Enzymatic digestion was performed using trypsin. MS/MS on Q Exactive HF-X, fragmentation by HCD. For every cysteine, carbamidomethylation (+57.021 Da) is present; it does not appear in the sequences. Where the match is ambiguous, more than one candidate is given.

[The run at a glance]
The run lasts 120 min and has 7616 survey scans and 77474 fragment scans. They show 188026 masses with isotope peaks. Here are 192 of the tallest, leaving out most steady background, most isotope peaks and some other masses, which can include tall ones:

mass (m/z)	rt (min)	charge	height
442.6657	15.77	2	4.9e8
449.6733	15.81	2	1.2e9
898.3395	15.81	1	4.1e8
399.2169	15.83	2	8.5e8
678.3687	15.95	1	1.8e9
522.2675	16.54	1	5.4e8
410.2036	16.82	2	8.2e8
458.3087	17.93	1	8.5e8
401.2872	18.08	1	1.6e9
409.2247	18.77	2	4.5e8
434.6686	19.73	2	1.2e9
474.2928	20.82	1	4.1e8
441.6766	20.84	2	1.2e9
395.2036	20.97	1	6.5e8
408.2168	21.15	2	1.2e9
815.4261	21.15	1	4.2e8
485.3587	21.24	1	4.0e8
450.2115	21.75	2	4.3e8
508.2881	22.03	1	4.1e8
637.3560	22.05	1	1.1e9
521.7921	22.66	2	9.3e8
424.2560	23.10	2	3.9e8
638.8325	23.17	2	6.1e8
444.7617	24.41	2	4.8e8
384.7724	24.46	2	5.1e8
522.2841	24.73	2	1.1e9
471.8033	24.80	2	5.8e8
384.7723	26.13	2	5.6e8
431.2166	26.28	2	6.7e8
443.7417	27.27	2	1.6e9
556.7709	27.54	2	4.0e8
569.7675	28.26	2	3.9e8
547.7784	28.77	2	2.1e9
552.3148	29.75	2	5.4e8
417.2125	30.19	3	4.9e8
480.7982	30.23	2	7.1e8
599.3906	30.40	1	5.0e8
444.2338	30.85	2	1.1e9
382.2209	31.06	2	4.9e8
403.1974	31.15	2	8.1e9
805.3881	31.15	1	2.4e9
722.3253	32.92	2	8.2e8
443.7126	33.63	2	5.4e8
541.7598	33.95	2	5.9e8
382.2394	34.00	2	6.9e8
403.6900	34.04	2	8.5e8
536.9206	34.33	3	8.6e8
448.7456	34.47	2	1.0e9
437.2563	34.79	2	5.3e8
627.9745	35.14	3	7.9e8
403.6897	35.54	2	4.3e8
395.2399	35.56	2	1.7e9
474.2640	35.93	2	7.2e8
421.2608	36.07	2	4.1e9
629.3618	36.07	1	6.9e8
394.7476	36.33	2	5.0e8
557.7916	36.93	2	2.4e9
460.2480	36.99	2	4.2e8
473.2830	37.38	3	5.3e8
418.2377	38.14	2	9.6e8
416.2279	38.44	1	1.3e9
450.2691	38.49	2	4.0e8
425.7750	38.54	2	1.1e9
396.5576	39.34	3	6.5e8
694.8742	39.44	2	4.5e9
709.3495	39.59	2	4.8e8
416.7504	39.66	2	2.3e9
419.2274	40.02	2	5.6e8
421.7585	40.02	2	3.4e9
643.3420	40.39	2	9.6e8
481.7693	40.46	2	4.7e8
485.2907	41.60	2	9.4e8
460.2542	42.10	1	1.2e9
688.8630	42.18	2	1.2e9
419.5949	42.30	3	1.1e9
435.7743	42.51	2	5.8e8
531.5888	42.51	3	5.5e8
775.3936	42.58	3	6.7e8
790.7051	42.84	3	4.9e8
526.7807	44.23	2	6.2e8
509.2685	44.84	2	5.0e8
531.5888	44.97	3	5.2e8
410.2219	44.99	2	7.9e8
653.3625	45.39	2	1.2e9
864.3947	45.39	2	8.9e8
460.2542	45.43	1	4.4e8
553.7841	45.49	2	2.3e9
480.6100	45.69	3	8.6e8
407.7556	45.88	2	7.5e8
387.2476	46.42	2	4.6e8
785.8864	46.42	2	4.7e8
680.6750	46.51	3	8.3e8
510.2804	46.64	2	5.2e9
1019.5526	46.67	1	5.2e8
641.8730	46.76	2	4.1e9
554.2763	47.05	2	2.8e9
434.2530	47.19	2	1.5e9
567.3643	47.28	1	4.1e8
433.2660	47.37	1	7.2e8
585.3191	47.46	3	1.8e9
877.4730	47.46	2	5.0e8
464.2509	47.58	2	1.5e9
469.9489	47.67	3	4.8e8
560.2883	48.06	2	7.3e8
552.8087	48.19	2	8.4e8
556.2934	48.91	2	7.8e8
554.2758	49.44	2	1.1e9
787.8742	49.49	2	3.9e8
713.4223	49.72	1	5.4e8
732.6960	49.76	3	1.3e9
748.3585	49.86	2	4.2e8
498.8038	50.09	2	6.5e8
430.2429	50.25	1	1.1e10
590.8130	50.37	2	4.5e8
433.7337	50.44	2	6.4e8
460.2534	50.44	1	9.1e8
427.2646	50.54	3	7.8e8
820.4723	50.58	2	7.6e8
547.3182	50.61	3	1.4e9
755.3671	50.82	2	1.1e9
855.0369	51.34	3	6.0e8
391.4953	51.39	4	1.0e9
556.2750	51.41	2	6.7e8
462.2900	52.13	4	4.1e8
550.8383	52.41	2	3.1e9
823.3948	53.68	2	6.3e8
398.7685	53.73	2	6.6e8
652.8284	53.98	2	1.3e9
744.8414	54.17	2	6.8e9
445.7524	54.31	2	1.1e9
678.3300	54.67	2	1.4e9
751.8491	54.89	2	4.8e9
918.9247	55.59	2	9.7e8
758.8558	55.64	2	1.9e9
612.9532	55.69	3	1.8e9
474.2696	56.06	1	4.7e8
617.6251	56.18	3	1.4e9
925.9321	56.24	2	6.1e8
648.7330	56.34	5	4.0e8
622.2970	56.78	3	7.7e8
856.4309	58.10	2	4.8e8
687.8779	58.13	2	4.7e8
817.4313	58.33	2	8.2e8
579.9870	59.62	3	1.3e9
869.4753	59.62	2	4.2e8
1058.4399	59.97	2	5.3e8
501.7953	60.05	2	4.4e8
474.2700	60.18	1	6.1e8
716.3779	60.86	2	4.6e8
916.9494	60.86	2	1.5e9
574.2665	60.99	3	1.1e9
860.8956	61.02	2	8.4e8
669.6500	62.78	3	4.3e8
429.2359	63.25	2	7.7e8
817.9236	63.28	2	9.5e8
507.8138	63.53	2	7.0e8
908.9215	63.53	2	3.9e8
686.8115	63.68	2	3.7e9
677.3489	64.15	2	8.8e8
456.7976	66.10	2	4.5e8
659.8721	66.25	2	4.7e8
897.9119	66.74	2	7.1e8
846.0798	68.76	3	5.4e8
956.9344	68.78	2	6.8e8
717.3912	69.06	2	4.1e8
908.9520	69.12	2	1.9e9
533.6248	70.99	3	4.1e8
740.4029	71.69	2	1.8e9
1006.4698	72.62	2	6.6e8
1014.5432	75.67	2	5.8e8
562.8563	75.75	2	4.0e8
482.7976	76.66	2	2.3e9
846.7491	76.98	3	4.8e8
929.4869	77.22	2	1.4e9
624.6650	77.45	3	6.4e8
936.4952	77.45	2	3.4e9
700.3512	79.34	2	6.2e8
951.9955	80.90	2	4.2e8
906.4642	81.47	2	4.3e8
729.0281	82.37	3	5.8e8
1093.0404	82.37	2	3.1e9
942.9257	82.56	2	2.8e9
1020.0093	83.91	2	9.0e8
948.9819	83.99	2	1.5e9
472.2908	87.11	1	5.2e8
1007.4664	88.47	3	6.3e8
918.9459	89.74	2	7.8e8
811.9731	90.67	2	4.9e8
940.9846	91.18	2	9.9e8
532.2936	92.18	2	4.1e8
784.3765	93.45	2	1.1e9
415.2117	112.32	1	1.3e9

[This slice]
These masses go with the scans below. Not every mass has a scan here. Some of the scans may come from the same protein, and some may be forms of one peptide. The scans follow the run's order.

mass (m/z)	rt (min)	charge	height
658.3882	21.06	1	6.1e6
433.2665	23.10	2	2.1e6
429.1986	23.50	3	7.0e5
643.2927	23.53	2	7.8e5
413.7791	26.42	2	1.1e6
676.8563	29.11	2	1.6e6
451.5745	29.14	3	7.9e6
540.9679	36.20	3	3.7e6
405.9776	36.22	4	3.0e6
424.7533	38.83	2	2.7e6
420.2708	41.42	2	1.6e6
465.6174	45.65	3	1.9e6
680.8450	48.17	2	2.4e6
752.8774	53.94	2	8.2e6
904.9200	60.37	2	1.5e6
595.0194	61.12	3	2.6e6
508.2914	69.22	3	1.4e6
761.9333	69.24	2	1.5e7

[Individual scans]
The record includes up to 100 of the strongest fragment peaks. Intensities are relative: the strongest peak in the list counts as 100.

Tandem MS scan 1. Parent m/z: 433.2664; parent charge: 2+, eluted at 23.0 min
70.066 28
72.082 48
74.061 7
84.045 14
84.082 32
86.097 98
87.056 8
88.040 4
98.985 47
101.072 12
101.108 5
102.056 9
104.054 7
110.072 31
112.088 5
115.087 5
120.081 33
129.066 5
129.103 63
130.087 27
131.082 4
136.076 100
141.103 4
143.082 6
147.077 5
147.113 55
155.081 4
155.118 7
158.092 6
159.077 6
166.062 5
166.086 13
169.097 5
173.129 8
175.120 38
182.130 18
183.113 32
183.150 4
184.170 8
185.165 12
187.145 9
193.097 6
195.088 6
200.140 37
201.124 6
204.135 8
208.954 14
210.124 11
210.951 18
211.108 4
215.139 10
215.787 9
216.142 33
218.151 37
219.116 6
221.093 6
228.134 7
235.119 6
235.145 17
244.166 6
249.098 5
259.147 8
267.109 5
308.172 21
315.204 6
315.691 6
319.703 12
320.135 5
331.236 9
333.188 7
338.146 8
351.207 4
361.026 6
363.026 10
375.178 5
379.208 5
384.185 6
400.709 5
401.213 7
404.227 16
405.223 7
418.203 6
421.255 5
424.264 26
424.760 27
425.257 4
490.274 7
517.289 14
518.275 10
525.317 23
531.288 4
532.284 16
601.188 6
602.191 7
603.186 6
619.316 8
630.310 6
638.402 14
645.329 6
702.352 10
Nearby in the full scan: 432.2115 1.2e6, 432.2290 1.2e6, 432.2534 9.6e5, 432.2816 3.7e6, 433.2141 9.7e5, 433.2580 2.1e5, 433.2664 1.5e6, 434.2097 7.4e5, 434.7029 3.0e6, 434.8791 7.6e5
Labelled peaks: 147.113 = y1 +K | 218.151 = y2 +A | 331.236 = y3 +I | 525.317 = y5 +GH | 638.402 = y6 +I | 319.703 = y6(2+) | 228.134 = b2 +QV | 129.103 = y1-H2O | 130.087 = y1-NH3 | 201.124 = y2-NH3 | 210.124 = b2-H2O | 211.108 = b2-NH3 | 517.289 = b5-H2O | 518.275 = b5-NH3 | 259.147 = b5-H2O(2+) | 315.691 = b6-H2O(2+) | 351.207 = b7-H2O(2+) | 101.072 = a1 | 200.140 = a2 | 424.264 = p-H2O(2+) | 308.172 = internal-IGH | 379.208 = internal-GHIA | 421.255 = internal-IGHI | 72.082 = imm V | 84.045 = imm Q-NH3 | 84.082 = imm K-NH3 | 86.097 = imm L/I | 101.108 = imm K | 110.072 = imm H
Top hit: QVIGHIAK [95%]

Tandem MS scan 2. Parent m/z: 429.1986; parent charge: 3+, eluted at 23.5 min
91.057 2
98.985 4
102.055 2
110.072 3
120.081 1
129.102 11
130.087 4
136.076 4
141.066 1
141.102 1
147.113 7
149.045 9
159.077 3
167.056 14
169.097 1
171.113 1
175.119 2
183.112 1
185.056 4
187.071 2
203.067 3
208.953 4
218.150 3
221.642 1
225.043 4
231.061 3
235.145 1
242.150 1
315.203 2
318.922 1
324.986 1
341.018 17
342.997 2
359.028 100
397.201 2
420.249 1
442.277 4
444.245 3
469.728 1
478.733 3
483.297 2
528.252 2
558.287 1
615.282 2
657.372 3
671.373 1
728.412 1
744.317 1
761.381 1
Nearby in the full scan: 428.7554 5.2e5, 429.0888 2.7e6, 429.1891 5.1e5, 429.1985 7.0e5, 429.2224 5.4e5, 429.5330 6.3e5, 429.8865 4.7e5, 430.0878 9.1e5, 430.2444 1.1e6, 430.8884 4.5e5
Labelled peaks: 147.113 = y1 +K | 397.201 = y7(2+) | 478.733 = y8(2+) +Y | 231.061 = b2 +DD | 129.102 = y1-H2O | 130.087 = y1-NH3 | 469.728 = y8-H2O(2+) | 203.067 = a2 | 110.072 = imm H | 136.076 = imm Y
Top hit: DDVYGDHISHK [90%]

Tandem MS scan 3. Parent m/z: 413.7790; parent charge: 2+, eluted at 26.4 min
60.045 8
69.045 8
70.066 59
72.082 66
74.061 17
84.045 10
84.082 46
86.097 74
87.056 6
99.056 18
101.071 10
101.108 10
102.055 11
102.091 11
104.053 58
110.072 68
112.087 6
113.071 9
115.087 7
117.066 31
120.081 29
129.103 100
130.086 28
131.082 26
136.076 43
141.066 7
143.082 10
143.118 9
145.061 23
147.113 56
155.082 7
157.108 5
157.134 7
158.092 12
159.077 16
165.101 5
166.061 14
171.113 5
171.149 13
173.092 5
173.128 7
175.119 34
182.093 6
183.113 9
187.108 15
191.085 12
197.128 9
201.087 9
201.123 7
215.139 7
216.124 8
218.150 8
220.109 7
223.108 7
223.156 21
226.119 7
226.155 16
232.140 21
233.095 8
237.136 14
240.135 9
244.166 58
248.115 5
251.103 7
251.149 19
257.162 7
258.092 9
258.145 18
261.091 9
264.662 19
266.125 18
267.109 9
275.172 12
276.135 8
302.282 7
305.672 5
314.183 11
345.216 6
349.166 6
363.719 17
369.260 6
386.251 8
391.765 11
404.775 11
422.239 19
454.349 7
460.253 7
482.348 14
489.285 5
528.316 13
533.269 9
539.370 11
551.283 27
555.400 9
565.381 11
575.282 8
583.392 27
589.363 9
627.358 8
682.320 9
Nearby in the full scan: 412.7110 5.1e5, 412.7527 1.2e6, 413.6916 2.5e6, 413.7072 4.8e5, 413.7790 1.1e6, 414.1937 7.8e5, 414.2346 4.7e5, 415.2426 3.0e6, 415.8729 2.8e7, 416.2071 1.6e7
Labelled peaks: 147.113 = y1 +K | 244.166 = y2 +P | 345.216 = y3 +T | 369.260 = b3 +RLV | 482.348 = b4 +I | 583.392 = b5 +T | 129.103 = y1-H2O | 130.086 = y1-NH3 | 226.155 = y2-H2O | 565.381 = b5-H2O | 454.349 = a4 | 555.400 = a5 | 404.775 = p-H2O(2+) | 70.066 = imm P | 72.082 = imm V | 74.061 = imm T | 84.082 = imm K-NH3 | 86.097 = imm L/I | 101.108 = imm K | 112.087 = imm R-NH3
Top hit: RLVITPK [90%]

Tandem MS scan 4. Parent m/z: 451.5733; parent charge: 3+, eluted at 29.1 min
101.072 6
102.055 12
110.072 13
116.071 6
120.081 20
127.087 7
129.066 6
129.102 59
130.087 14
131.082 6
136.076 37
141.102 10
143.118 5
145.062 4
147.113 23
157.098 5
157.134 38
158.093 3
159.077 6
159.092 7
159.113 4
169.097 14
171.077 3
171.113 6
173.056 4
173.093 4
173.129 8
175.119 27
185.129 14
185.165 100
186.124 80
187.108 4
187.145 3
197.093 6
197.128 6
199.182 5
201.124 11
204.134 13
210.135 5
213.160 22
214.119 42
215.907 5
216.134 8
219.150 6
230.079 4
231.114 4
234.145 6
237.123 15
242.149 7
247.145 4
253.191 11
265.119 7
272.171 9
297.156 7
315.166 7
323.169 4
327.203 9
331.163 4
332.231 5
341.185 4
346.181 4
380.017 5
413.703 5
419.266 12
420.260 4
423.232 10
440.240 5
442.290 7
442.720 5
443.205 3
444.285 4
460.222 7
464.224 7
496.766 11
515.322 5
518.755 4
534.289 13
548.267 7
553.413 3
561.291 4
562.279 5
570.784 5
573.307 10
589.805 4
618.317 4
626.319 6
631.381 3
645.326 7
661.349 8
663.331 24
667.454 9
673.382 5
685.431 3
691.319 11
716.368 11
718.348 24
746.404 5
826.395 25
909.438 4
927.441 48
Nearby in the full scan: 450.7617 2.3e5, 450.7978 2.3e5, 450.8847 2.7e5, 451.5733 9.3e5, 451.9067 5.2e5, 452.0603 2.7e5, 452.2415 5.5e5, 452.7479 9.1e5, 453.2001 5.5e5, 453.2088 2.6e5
Labelled peaks: no ion series assigned
Top hit: unassigned

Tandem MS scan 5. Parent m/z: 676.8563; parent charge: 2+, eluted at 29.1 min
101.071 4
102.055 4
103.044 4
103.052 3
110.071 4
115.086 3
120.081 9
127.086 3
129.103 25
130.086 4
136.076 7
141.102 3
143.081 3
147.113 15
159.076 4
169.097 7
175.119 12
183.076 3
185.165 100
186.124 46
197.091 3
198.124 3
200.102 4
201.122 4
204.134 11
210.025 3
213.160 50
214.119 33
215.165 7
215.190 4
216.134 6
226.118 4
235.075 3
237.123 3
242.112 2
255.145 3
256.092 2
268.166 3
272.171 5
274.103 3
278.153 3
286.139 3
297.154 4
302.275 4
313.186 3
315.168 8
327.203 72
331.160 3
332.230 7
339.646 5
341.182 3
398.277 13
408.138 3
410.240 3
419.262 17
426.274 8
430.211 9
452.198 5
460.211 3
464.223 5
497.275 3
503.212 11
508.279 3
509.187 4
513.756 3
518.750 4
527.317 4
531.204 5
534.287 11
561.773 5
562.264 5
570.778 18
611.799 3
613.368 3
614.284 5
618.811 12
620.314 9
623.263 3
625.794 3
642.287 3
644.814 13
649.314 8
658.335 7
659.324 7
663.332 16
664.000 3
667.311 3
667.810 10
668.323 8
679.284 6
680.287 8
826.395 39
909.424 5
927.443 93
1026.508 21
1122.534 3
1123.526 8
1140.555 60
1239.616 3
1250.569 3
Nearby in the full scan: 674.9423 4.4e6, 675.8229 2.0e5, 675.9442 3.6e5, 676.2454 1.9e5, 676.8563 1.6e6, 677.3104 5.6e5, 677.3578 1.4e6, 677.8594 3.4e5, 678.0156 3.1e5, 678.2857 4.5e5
Labelled peaks: no ion series assigned
Top hit: unassigned

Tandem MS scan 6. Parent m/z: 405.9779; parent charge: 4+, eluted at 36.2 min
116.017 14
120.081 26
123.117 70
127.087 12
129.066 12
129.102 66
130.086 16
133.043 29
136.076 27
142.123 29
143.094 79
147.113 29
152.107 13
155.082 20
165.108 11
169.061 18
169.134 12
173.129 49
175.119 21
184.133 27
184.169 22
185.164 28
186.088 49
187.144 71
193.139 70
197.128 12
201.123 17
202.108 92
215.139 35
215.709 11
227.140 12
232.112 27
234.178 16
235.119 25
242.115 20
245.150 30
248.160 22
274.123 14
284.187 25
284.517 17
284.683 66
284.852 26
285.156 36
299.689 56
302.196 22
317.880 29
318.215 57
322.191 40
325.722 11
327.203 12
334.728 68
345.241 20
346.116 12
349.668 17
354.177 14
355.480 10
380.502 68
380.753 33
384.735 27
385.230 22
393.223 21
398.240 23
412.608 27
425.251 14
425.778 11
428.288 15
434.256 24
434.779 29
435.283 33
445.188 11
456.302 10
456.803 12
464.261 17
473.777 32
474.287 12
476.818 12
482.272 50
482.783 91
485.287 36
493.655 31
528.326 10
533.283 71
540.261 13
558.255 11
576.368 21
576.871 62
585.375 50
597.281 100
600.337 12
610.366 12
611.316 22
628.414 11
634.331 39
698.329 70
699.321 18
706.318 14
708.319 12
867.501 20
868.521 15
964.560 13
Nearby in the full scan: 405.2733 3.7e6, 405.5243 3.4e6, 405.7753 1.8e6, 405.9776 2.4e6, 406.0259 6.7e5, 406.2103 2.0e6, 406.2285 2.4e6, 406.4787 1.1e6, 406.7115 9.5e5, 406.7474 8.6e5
Labelled peaks: 147.113 = y1 +K | 248.160 = y2 +T | 482.272 = y4 +PH | 610.366 = y5 +K | 867.501 = y8 +GSI | 434.256 = y8(2+) | 964.560 = y9 +P | 482.783 = y9(2+) | 322.191 = y9(3+) | 186.088 = b2 +GQ | 285.156 = b3 +V | 398.240 = b4 +L | 129.102 = y1-H2O | 130.086 = y1-NH3 | 464.261 = y4-H2O | 425.251 = y8-H2O(2+) | 473.777 = y9-H2O(2+) | 169.061 = b2-NH3 | 540.261 = b5-H2O | 133.043 = imm C(cam)
Top hit: GQVLCVPGSIKPHTK [99%]

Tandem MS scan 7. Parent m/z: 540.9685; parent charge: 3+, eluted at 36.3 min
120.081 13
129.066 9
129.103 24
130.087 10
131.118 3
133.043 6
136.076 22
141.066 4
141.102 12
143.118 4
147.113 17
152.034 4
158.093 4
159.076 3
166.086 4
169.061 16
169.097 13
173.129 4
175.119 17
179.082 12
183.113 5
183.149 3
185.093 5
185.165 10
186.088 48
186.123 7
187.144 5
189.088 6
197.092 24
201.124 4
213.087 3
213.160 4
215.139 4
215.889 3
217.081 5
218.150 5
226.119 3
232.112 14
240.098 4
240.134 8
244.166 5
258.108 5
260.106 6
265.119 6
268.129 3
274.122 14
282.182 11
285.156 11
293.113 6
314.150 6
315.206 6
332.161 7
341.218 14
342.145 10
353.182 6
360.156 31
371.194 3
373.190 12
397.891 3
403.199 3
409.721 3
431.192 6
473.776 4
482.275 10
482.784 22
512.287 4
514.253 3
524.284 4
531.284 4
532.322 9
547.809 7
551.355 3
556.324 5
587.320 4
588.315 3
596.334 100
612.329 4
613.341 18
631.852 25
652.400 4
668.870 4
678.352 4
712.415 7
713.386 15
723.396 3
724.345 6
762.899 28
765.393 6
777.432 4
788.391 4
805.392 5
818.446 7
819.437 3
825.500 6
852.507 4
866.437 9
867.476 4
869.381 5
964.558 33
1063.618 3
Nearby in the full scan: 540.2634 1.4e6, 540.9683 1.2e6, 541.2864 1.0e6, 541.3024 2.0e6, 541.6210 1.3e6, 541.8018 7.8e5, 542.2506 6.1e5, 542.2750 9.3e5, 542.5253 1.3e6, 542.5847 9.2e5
The same neutral mass as scan 6, in a different charge state and at about the same time. Shared peaks include scan 6's b2, b3, y1, y4, y9 and y9(2+).
Labelled peaks: 147.113 = y1 +K | 482.275 = y4 +PHT | 964.558 = y9 | 482.784 = y9(2+) | 1063.618 = y10 +V | 532.322 = y10(2+) | 612.329 = y11(2+) +C | 668.870 = y12(2+) +L | 186.088 = b2 +GQ | 285.156 = b3 +V | 129.103 = y1-H2O | 130.087 = y1-NH3 | 473.776 = y9-H2O(2+) | 169.061 = b2-NH3 | 268.129 = b3-NH3 | 158.093 = a2 | 341.218 = internal-QVL | 373.190 = internal-VLC | 133.043 = imm C(cam)
Top hit: GQVLCVPGSIKPHTK [99%]

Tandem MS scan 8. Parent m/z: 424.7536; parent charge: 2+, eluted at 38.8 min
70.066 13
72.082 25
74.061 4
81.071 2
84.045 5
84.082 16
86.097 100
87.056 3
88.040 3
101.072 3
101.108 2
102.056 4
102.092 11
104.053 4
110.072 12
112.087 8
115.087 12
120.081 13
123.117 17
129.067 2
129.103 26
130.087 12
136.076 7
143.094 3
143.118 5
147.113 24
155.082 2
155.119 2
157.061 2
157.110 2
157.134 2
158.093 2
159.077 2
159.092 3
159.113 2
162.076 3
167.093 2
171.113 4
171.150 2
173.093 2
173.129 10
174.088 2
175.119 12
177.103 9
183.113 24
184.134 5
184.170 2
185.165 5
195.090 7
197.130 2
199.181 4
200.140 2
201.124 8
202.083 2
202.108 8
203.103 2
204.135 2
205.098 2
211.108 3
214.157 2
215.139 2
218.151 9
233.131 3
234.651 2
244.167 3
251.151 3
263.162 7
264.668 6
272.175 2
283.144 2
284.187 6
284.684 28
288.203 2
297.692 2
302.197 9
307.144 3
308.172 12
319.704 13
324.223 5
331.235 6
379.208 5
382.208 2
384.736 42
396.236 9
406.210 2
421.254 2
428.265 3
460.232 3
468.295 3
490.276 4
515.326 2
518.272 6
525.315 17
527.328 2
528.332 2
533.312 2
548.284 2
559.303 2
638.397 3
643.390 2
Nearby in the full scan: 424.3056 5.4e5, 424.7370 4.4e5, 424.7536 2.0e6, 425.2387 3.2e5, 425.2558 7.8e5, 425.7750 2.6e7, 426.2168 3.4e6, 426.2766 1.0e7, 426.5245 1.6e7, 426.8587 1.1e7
Relative to scan 1, this peptide measures about 17.03 Da lighter. Recurring here: that scan's y1, y2, y3, y5, y6 and y6(2+). Shifted by that mass: scan 1's b2 to 211.108.
Labelled peaks: 147.113 = y1 +K | 218.151 = y2 +A | 331.235 = y3 +I | 468.295 = y4 +H | 234.651 = y4(2+) | 525.315 = y5 +G | 263.162 = y5(2+) | 638.397 = y6 +I | 319.704 = y6(2+) | 211.108 = b2 +[Gln->pyro-Glu]-QV | 518.272 = b5 +IGH | 129.103 = y1-H2O | 130.087 = y1-NH3 | 200.140 = y2-H2O | 201.124 = y2-NH3 | 84.045 = a1 | 183.113 = a2 | 490.276 = a5 | 308.172 = internal-IGH | 379.208 = internal-GHIA | 421.254 = internal-IGHI | 72.082 = imm V | 84.082 = imm K-NH3 | 86.097 = imm L/I | 101.072 = imm Q | 101.108 = imm K | 110.072 = imm H
Top hit: [Gln->pyro-Glu]-QVIGHIAK [99%]

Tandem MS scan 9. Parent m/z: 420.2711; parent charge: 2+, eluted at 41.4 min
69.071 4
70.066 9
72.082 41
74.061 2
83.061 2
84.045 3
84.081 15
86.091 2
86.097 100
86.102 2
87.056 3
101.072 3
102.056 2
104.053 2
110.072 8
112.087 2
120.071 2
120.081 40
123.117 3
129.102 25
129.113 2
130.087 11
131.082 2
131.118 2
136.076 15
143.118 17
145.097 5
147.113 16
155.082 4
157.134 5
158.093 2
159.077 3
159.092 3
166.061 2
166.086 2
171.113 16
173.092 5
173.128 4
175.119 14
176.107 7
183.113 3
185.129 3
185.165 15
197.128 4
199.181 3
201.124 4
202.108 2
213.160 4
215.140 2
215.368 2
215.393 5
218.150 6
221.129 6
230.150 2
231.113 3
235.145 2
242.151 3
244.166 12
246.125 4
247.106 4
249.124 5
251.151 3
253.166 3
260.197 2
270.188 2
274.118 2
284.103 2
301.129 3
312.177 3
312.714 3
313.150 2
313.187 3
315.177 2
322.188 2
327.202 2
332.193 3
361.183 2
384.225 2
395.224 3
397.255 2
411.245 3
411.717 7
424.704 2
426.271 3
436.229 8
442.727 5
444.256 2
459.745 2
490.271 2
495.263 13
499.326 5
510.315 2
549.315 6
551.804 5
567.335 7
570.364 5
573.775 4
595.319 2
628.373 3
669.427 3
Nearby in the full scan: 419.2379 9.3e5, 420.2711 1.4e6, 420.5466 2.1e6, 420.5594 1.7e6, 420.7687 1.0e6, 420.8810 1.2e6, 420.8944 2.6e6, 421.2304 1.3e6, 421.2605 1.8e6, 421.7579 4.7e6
Labelled peaks: 147.113 = y1 +K | 244.166 = y2 +P | 499.326 = y5 +AAL | 570.364 = y6 +A | 669.427 = y7 +V | 171.113 = b2 +VA | 129.102 = y1-H2O | 130.087 = y1-NH3 | 143.118 = a2 | 242.151 = internal-AVA | 313.187 = internal-AVAA | 327.202 = internal-AAAL | 70.066 = imm P | 72.082 = imm V | 84.081 = imm K-NH3 | 86.097 = imm L/I
Top hit: VAVAAALPK [98%]

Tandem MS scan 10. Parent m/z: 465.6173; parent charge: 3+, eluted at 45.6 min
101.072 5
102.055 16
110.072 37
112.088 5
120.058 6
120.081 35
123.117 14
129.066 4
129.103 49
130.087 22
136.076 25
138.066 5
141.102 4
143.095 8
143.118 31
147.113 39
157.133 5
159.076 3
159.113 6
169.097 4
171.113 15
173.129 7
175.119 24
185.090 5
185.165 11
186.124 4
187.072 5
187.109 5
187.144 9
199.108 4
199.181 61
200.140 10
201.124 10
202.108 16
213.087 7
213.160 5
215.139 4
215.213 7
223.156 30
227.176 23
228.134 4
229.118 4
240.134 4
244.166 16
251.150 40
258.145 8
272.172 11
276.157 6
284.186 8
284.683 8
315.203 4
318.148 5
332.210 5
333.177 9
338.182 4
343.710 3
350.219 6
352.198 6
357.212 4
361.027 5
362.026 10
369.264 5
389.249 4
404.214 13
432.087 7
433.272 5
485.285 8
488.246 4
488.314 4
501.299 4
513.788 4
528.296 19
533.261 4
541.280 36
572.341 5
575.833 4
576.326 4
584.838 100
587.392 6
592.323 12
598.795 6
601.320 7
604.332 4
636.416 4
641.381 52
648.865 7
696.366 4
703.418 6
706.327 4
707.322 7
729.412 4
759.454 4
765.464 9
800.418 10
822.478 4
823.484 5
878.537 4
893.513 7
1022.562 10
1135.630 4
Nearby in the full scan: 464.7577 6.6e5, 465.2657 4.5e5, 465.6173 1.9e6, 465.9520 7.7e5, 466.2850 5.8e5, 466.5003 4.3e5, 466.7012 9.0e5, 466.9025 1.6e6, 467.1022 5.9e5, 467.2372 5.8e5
Labelled peaks: 147.113 = y1 +K | 276.157 = y2 +E | 333.177 = y3 +G | 404.214 = y4 +A | 533.261 = y5 +E | 800.418 = y8 +PAV | 528.296 = y10(2+) +VR | 584.838 = y11(2+) +L | 641.381 = y12(2+) +L | 227.176 = b2 +IL | 129.103 = y1-H2O | 130.087 = y1-NH3 | 258.145 = y2-H2O | 575.833 = y11-H2O(2+) | 576.326 = y11-NH3(2+) | 199.181 = a2 | 369.264 = internal-LVR | 102.055 = imm E | 112.088 = imm R-NH3
Top hit: ILLVRPAVEAGEK [99%]

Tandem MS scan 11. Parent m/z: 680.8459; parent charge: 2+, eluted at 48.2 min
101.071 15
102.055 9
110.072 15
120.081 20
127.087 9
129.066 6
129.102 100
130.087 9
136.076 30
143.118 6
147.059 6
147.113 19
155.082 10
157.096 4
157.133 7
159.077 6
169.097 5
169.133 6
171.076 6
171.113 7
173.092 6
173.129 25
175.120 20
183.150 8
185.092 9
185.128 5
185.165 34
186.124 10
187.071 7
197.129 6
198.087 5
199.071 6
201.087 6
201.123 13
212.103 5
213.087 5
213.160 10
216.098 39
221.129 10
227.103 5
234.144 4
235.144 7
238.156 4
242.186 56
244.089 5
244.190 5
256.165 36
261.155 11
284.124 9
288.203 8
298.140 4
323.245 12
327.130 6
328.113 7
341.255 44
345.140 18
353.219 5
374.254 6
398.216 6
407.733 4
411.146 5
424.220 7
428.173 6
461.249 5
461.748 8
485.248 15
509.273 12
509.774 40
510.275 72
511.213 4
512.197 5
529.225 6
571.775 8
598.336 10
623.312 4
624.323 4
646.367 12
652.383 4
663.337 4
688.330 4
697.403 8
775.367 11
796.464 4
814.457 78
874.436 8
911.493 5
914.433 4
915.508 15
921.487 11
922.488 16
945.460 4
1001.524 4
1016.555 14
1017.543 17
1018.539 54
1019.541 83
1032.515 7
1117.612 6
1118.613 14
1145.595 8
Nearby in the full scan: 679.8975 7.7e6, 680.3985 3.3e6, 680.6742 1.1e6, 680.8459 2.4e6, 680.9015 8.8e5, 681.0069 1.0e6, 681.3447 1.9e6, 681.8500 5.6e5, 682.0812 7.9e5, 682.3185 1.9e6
Labelled peaks: 175.120 = y1 +R | 288.203 = y2 +I | 646.367 = y5 +PNF | 814.457 = y7 +PA | 407.733 = y7(2+) | 915.508 = y8 +T | 1016.555 = y9 +T | 1145.595 = y10 +E | 216.098 = b2 +TN | 345.140 = b3 +E | 198.087 = b2-H2O | 199.071 = b2-NH3 | 327.130 = b3-H2O | 328.113 = b3-NH3 | 428.173 = b4-H2O | 529.225 = b5-H2O | 102.055 = imm E | 120.081 = imm F
Top hit: TNETTPAPNFIR [95%]
Likely also present: LKVPPSINQFSK, charge 2, m/z 679.40; its peaks: 147.113 = y1 | 234.144 = y2 | 242.186 = b2 | 341.255 = b3 | 509.273 = y4 | 623.312 = y5 | 1017.543 = y9

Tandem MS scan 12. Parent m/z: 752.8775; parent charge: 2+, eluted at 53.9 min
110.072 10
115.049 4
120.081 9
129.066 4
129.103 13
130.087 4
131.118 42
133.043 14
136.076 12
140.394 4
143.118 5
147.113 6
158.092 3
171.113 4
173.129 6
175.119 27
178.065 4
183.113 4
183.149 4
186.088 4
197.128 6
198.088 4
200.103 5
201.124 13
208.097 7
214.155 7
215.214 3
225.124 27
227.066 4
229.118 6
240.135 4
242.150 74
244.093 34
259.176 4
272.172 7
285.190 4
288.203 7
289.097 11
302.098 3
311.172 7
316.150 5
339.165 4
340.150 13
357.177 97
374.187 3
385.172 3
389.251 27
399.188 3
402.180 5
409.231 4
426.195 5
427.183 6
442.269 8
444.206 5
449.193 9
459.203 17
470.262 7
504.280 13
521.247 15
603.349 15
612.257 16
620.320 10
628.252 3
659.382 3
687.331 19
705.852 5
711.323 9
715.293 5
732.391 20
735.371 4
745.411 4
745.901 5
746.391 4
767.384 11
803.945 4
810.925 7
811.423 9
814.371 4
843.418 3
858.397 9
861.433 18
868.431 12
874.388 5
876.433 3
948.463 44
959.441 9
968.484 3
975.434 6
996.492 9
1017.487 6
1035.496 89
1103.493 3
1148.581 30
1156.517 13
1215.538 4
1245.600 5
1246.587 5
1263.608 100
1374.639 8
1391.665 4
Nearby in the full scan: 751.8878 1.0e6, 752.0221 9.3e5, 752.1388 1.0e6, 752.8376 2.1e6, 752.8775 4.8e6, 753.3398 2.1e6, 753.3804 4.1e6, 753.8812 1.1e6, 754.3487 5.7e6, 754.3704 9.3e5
Labelled peaks: 175.119 = y1 +R | 288.203 = y2 +L | 389.251 = y3 +T | 504.280 = y4 +D | 861.433 = y7 +DEL | 948.463 = y8 +S | 1035.496 = y9 +S | 1148.581 = y10 +L | 1263.608 = y11 +D | 1391.665 = y12 +Q | 242.150 = b2 +IQ | 357.177 = b3 +D | 470.262 = b4 +L | 158.092 = y1-NH3 | 843.418 = y7-H2O | 1017.487 = y9-H2O | 1245.600 = y11-H2O | 1246.587 = y11-NH3 | 1374.639 = y12-NH3 | 687.331 = y12-H2O(2+) | 225.124 = b2-NH3 | 339.165 = b3-H2O | 340.150 = b3-NH3 | 214.155 = a2 | 442.269 = a4 | 173.129 = internal-LS-CO | 183.113 = internal-LS-H2O | 201.124 = internal-LS | 229.118 = internal-DL | 244.093 = internal-QD | 316.150 = internal-DLS | 444.206 = internal-QDLS
Top hit: IQDLSSDELDTLR [95%]

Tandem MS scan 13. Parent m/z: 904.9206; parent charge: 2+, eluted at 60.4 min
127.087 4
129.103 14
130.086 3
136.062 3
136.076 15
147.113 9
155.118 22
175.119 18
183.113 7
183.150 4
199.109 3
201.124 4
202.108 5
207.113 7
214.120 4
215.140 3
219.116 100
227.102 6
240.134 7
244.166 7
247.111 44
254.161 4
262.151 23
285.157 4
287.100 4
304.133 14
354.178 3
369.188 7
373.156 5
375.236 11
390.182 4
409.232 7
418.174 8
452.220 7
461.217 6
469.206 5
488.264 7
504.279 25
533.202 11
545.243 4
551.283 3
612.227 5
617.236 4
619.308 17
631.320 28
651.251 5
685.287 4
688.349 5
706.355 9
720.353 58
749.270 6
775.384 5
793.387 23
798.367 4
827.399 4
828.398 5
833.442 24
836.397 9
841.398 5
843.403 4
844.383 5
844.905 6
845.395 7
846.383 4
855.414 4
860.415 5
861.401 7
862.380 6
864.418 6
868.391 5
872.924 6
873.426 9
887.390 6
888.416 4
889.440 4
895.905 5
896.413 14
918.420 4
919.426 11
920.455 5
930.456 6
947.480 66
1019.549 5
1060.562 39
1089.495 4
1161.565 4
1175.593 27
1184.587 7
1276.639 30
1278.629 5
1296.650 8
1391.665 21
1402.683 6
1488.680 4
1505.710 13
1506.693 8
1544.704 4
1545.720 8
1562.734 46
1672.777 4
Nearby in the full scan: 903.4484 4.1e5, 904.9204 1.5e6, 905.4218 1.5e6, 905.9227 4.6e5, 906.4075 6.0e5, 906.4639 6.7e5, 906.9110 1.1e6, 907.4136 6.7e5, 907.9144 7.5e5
Labelled peaks: 175.119 = y1 +R | 262.151 = y2 +S | 375.236 = y3 +I | 504.279 = y4 +E | 619.308 = y5 +D | 720.353 = y6 +T | 833.442 = y7 +I | 947.480 = y8 +N | 1060.562 = y9 +I | 1175.593 = y10 +D | 1276.639 = y11 +T | 1391.665 = y12 +D | 1505.710 = y13 +N | 1562.734 = y14 +G | 247.111 = b2 +M[Oxidation]V | 304.133 = b3 +G | 418.174 = b4 +N | 533.202 = b5 +D | 1089.495 = b10 | 930.456 = y8-NH3 | 1488.680 = y13-NH3 | 183.113 = b2-CH4SO | 240.134 = b3-CH4SO | 354.178 = b4-CH4SO | 469.206 = b5-CH4SO | 798.367 = b8-CH4SO | 219.116 = a2 | 390.182 = a4 | 872.924 = p-CH4SO(2+) | 896.413 = p-NH3(2+) | 201.124 = internal-IS | 215.140 = internal-IT | 287.100 = internal-GND | 873.426 = p-CH4SO(2+) M+1
Top hit: M[Oxidation]VGNDTDINITDEISR [99%]

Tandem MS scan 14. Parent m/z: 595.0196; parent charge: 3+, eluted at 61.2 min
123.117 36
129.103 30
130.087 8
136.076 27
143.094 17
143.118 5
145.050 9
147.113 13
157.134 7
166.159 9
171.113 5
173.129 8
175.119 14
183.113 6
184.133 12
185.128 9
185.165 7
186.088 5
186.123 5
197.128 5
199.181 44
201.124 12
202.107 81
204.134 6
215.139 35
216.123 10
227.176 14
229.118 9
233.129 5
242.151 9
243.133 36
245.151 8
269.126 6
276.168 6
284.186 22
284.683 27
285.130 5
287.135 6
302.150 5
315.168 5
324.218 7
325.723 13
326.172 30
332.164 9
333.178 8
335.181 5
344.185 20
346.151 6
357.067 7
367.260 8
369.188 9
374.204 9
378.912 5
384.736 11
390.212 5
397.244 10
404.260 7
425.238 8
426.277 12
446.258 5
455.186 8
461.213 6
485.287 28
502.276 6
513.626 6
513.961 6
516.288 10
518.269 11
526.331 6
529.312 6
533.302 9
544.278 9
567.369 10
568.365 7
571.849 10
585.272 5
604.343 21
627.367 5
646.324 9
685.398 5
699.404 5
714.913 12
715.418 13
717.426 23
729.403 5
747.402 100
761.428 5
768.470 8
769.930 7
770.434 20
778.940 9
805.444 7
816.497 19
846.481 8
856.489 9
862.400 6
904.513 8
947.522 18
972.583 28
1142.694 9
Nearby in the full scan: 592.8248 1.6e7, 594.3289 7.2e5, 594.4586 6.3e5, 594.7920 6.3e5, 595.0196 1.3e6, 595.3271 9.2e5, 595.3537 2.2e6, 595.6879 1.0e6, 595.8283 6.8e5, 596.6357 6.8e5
Labelled peaks: 147.113 = y1 +K | 404.260 = y3 +TR | 533.302 = y4 +E | 604.343 = y5 +A | 717.426 = y6 +L | 816.497 = y7 +V | 972.583 = y9 +GV | 1142.694 = y11 +GI | 571.849 = y11(2+) | 714.913 = y14(2+) +GTQ | 778.940 = y15(2+) +Q | 227.176 = b2 +LL | 129.103 = y1-H2O | 130.087 = y1-NH3 | 627.367 = y12-NH3(2+) | 769.930 = y15-H2O(2+) | 770.434 = y15-NH3(2+) | 199.181 = a2 | 269.126 = internal-QGT-H2O | 287.135 = internal-QGT | 715.418 = y14(2+) M+1
Top hit: LLQGTQGIGVVLAETRK [99%]

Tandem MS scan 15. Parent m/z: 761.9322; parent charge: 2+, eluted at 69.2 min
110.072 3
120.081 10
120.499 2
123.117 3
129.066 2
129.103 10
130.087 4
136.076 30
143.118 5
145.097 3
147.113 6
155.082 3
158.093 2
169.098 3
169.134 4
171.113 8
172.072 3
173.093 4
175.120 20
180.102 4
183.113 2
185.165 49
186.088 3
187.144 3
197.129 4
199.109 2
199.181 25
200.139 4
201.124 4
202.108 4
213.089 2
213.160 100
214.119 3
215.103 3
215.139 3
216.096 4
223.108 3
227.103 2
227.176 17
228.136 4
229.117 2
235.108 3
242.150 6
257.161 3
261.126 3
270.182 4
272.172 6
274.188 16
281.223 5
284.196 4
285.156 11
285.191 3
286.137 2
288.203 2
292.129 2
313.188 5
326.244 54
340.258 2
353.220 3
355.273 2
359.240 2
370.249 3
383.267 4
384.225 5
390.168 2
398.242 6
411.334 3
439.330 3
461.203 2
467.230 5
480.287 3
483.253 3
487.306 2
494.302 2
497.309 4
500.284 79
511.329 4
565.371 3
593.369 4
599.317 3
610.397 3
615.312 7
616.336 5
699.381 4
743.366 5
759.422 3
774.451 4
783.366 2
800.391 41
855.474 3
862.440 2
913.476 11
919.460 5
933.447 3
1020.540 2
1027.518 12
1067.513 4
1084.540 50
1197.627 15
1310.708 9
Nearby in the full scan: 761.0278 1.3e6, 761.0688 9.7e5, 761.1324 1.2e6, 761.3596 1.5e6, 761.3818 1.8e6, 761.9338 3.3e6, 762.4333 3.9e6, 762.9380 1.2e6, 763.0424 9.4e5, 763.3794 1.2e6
Labelled peaks: 175.120 = y1 +R | 274.188 = y2 +V | 500.284 = y4 +PE | 615.312 = y5 +D | 743.366 = y6 +Q | 800.391 = y7 +G | 913.476 = y8 +L | 1027.518 = y9 +N | 1084.540 = y10 +G | 1197.627 = y11 +I | 599.317 = y11(2+) | 1310.708 = y12 +L | 213.160 = b2 +VI | 326.244 = b3 +L | 439.330 = b4 +I | 610.397 = b6 +GN | 158.093 = y1-NH3 | 257.161 = y2-NH3 | 483.253 = y4-NH3 | 783.366 = y7-NH3 | 1067.513 = y10-NH3 | 593.369 = b6-NH3 | 185.165 = a2 | 411.334 = a4 | 143.118 = internal-IG-CO | 171.113 = internal-IG | 172.072 = internal-GN | 186.088 = internal-GQ | 199.109 = internal-PE-CO | 199.181 = internal-IL-CO | 200.139 = internal-NL-CO | 201.124 = internal-EV-CO | 213.089 = internal-DP | 227.103 = internal-PE | 227.176 = internal-IL | 228.136 = internal-NL | 229.117 = internal-EV | 284.196 = internal-LIG | 285.156 = internal-IGN | 340.258 = internal-ILI | 398.242 = internal-LIGN
Top hit: VILIGNLGQDPEVR [99%]

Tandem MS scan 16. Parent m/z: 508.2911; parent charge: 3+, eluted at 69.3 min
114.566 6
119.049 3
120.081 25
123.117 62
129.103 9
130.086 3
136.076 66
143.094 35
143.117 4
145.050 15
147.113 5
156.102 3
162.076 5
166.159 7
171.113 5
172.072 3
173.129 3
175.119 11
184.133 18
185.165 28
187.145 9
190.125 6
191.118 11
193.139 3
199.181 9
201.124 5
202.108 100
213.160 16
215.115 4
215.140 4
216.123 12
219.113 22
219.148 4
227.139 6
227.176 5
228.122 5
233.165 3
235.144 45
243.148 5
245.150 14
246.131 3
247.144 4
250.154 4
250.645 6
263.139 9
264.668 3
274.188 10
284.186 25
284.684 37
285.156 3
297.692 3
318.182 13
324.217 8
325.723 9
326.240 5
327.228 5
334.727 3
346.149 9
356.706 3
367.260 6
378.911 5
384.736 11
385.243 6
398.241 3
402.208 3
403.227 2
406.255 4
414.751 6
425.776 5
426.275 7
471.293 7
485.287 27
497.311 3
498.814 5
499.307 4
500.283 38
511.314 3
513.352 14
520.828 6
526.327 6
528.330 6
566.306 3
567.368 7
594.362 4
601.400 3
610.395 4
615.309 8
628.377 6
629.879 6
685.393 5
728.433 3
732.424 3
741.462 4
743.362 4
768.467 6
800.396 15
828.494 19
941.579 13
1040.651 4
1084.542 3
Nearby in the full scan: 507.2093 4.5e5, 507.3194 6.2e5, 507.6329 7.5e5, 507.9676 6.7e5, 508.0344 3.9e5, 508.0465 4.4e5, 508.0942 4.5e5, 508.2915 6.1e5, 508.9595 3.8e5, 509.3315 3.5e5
The same neutral mass as scan 15, at another charge and at about the same time. Shared peaks include that scan's b6, y1, y2, y4, y5, y6, y7 and y10.
Labelled peaks: 175.119 = y1 +R | 274.188 = y2 +V | 403.227 = y3 +E | 500.283 = y4 +P | 250.645 = y4(2+) | 615.309 = y5 +D | 743.362 = y6 +Q | 800.396 = y7 +G | 1084.542 = y10 +GNL | 213.160 = b2 +VI | 326.240 = b3 +L | 610.395 = b6 +IGN | 185.165 = a2
Top hit: VILIGNLGQDPEVR [90%]

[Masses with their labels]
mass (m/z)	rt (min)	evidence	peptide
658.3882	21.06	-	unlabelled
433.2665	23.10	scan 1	QVIGHIAK
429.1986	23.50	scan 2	DDVYGDHISHK
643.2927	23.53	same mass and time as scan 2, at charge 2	DDVYGDHISHK
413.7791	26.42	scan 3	RLVITPK
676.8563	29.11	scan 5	unlabelled
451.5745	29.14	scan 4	unlabelled
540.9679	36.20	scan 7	GQVLCVPGSIKPHTK
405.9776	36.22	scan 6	GQVLCVPGSIKPHTK
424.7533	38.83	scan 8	[Gln->pyro-Glu]-QVIGHIAK
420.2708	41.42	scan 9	VAVAAALPK
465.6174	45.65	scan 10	ILLVRPAVEAGEK
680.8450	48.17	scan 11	TNETTPAPNFIR
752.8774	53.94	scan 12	IQDLSSDELDTLR
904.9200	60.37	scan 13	M[Oxidation]VGNDTDINITDEISR
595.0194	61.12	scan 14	LLQGTQGIGVVLAETRK
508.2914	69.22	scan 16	VILIGNLGQDPEVR
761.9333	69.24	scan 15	VILIGNLGQDPEVR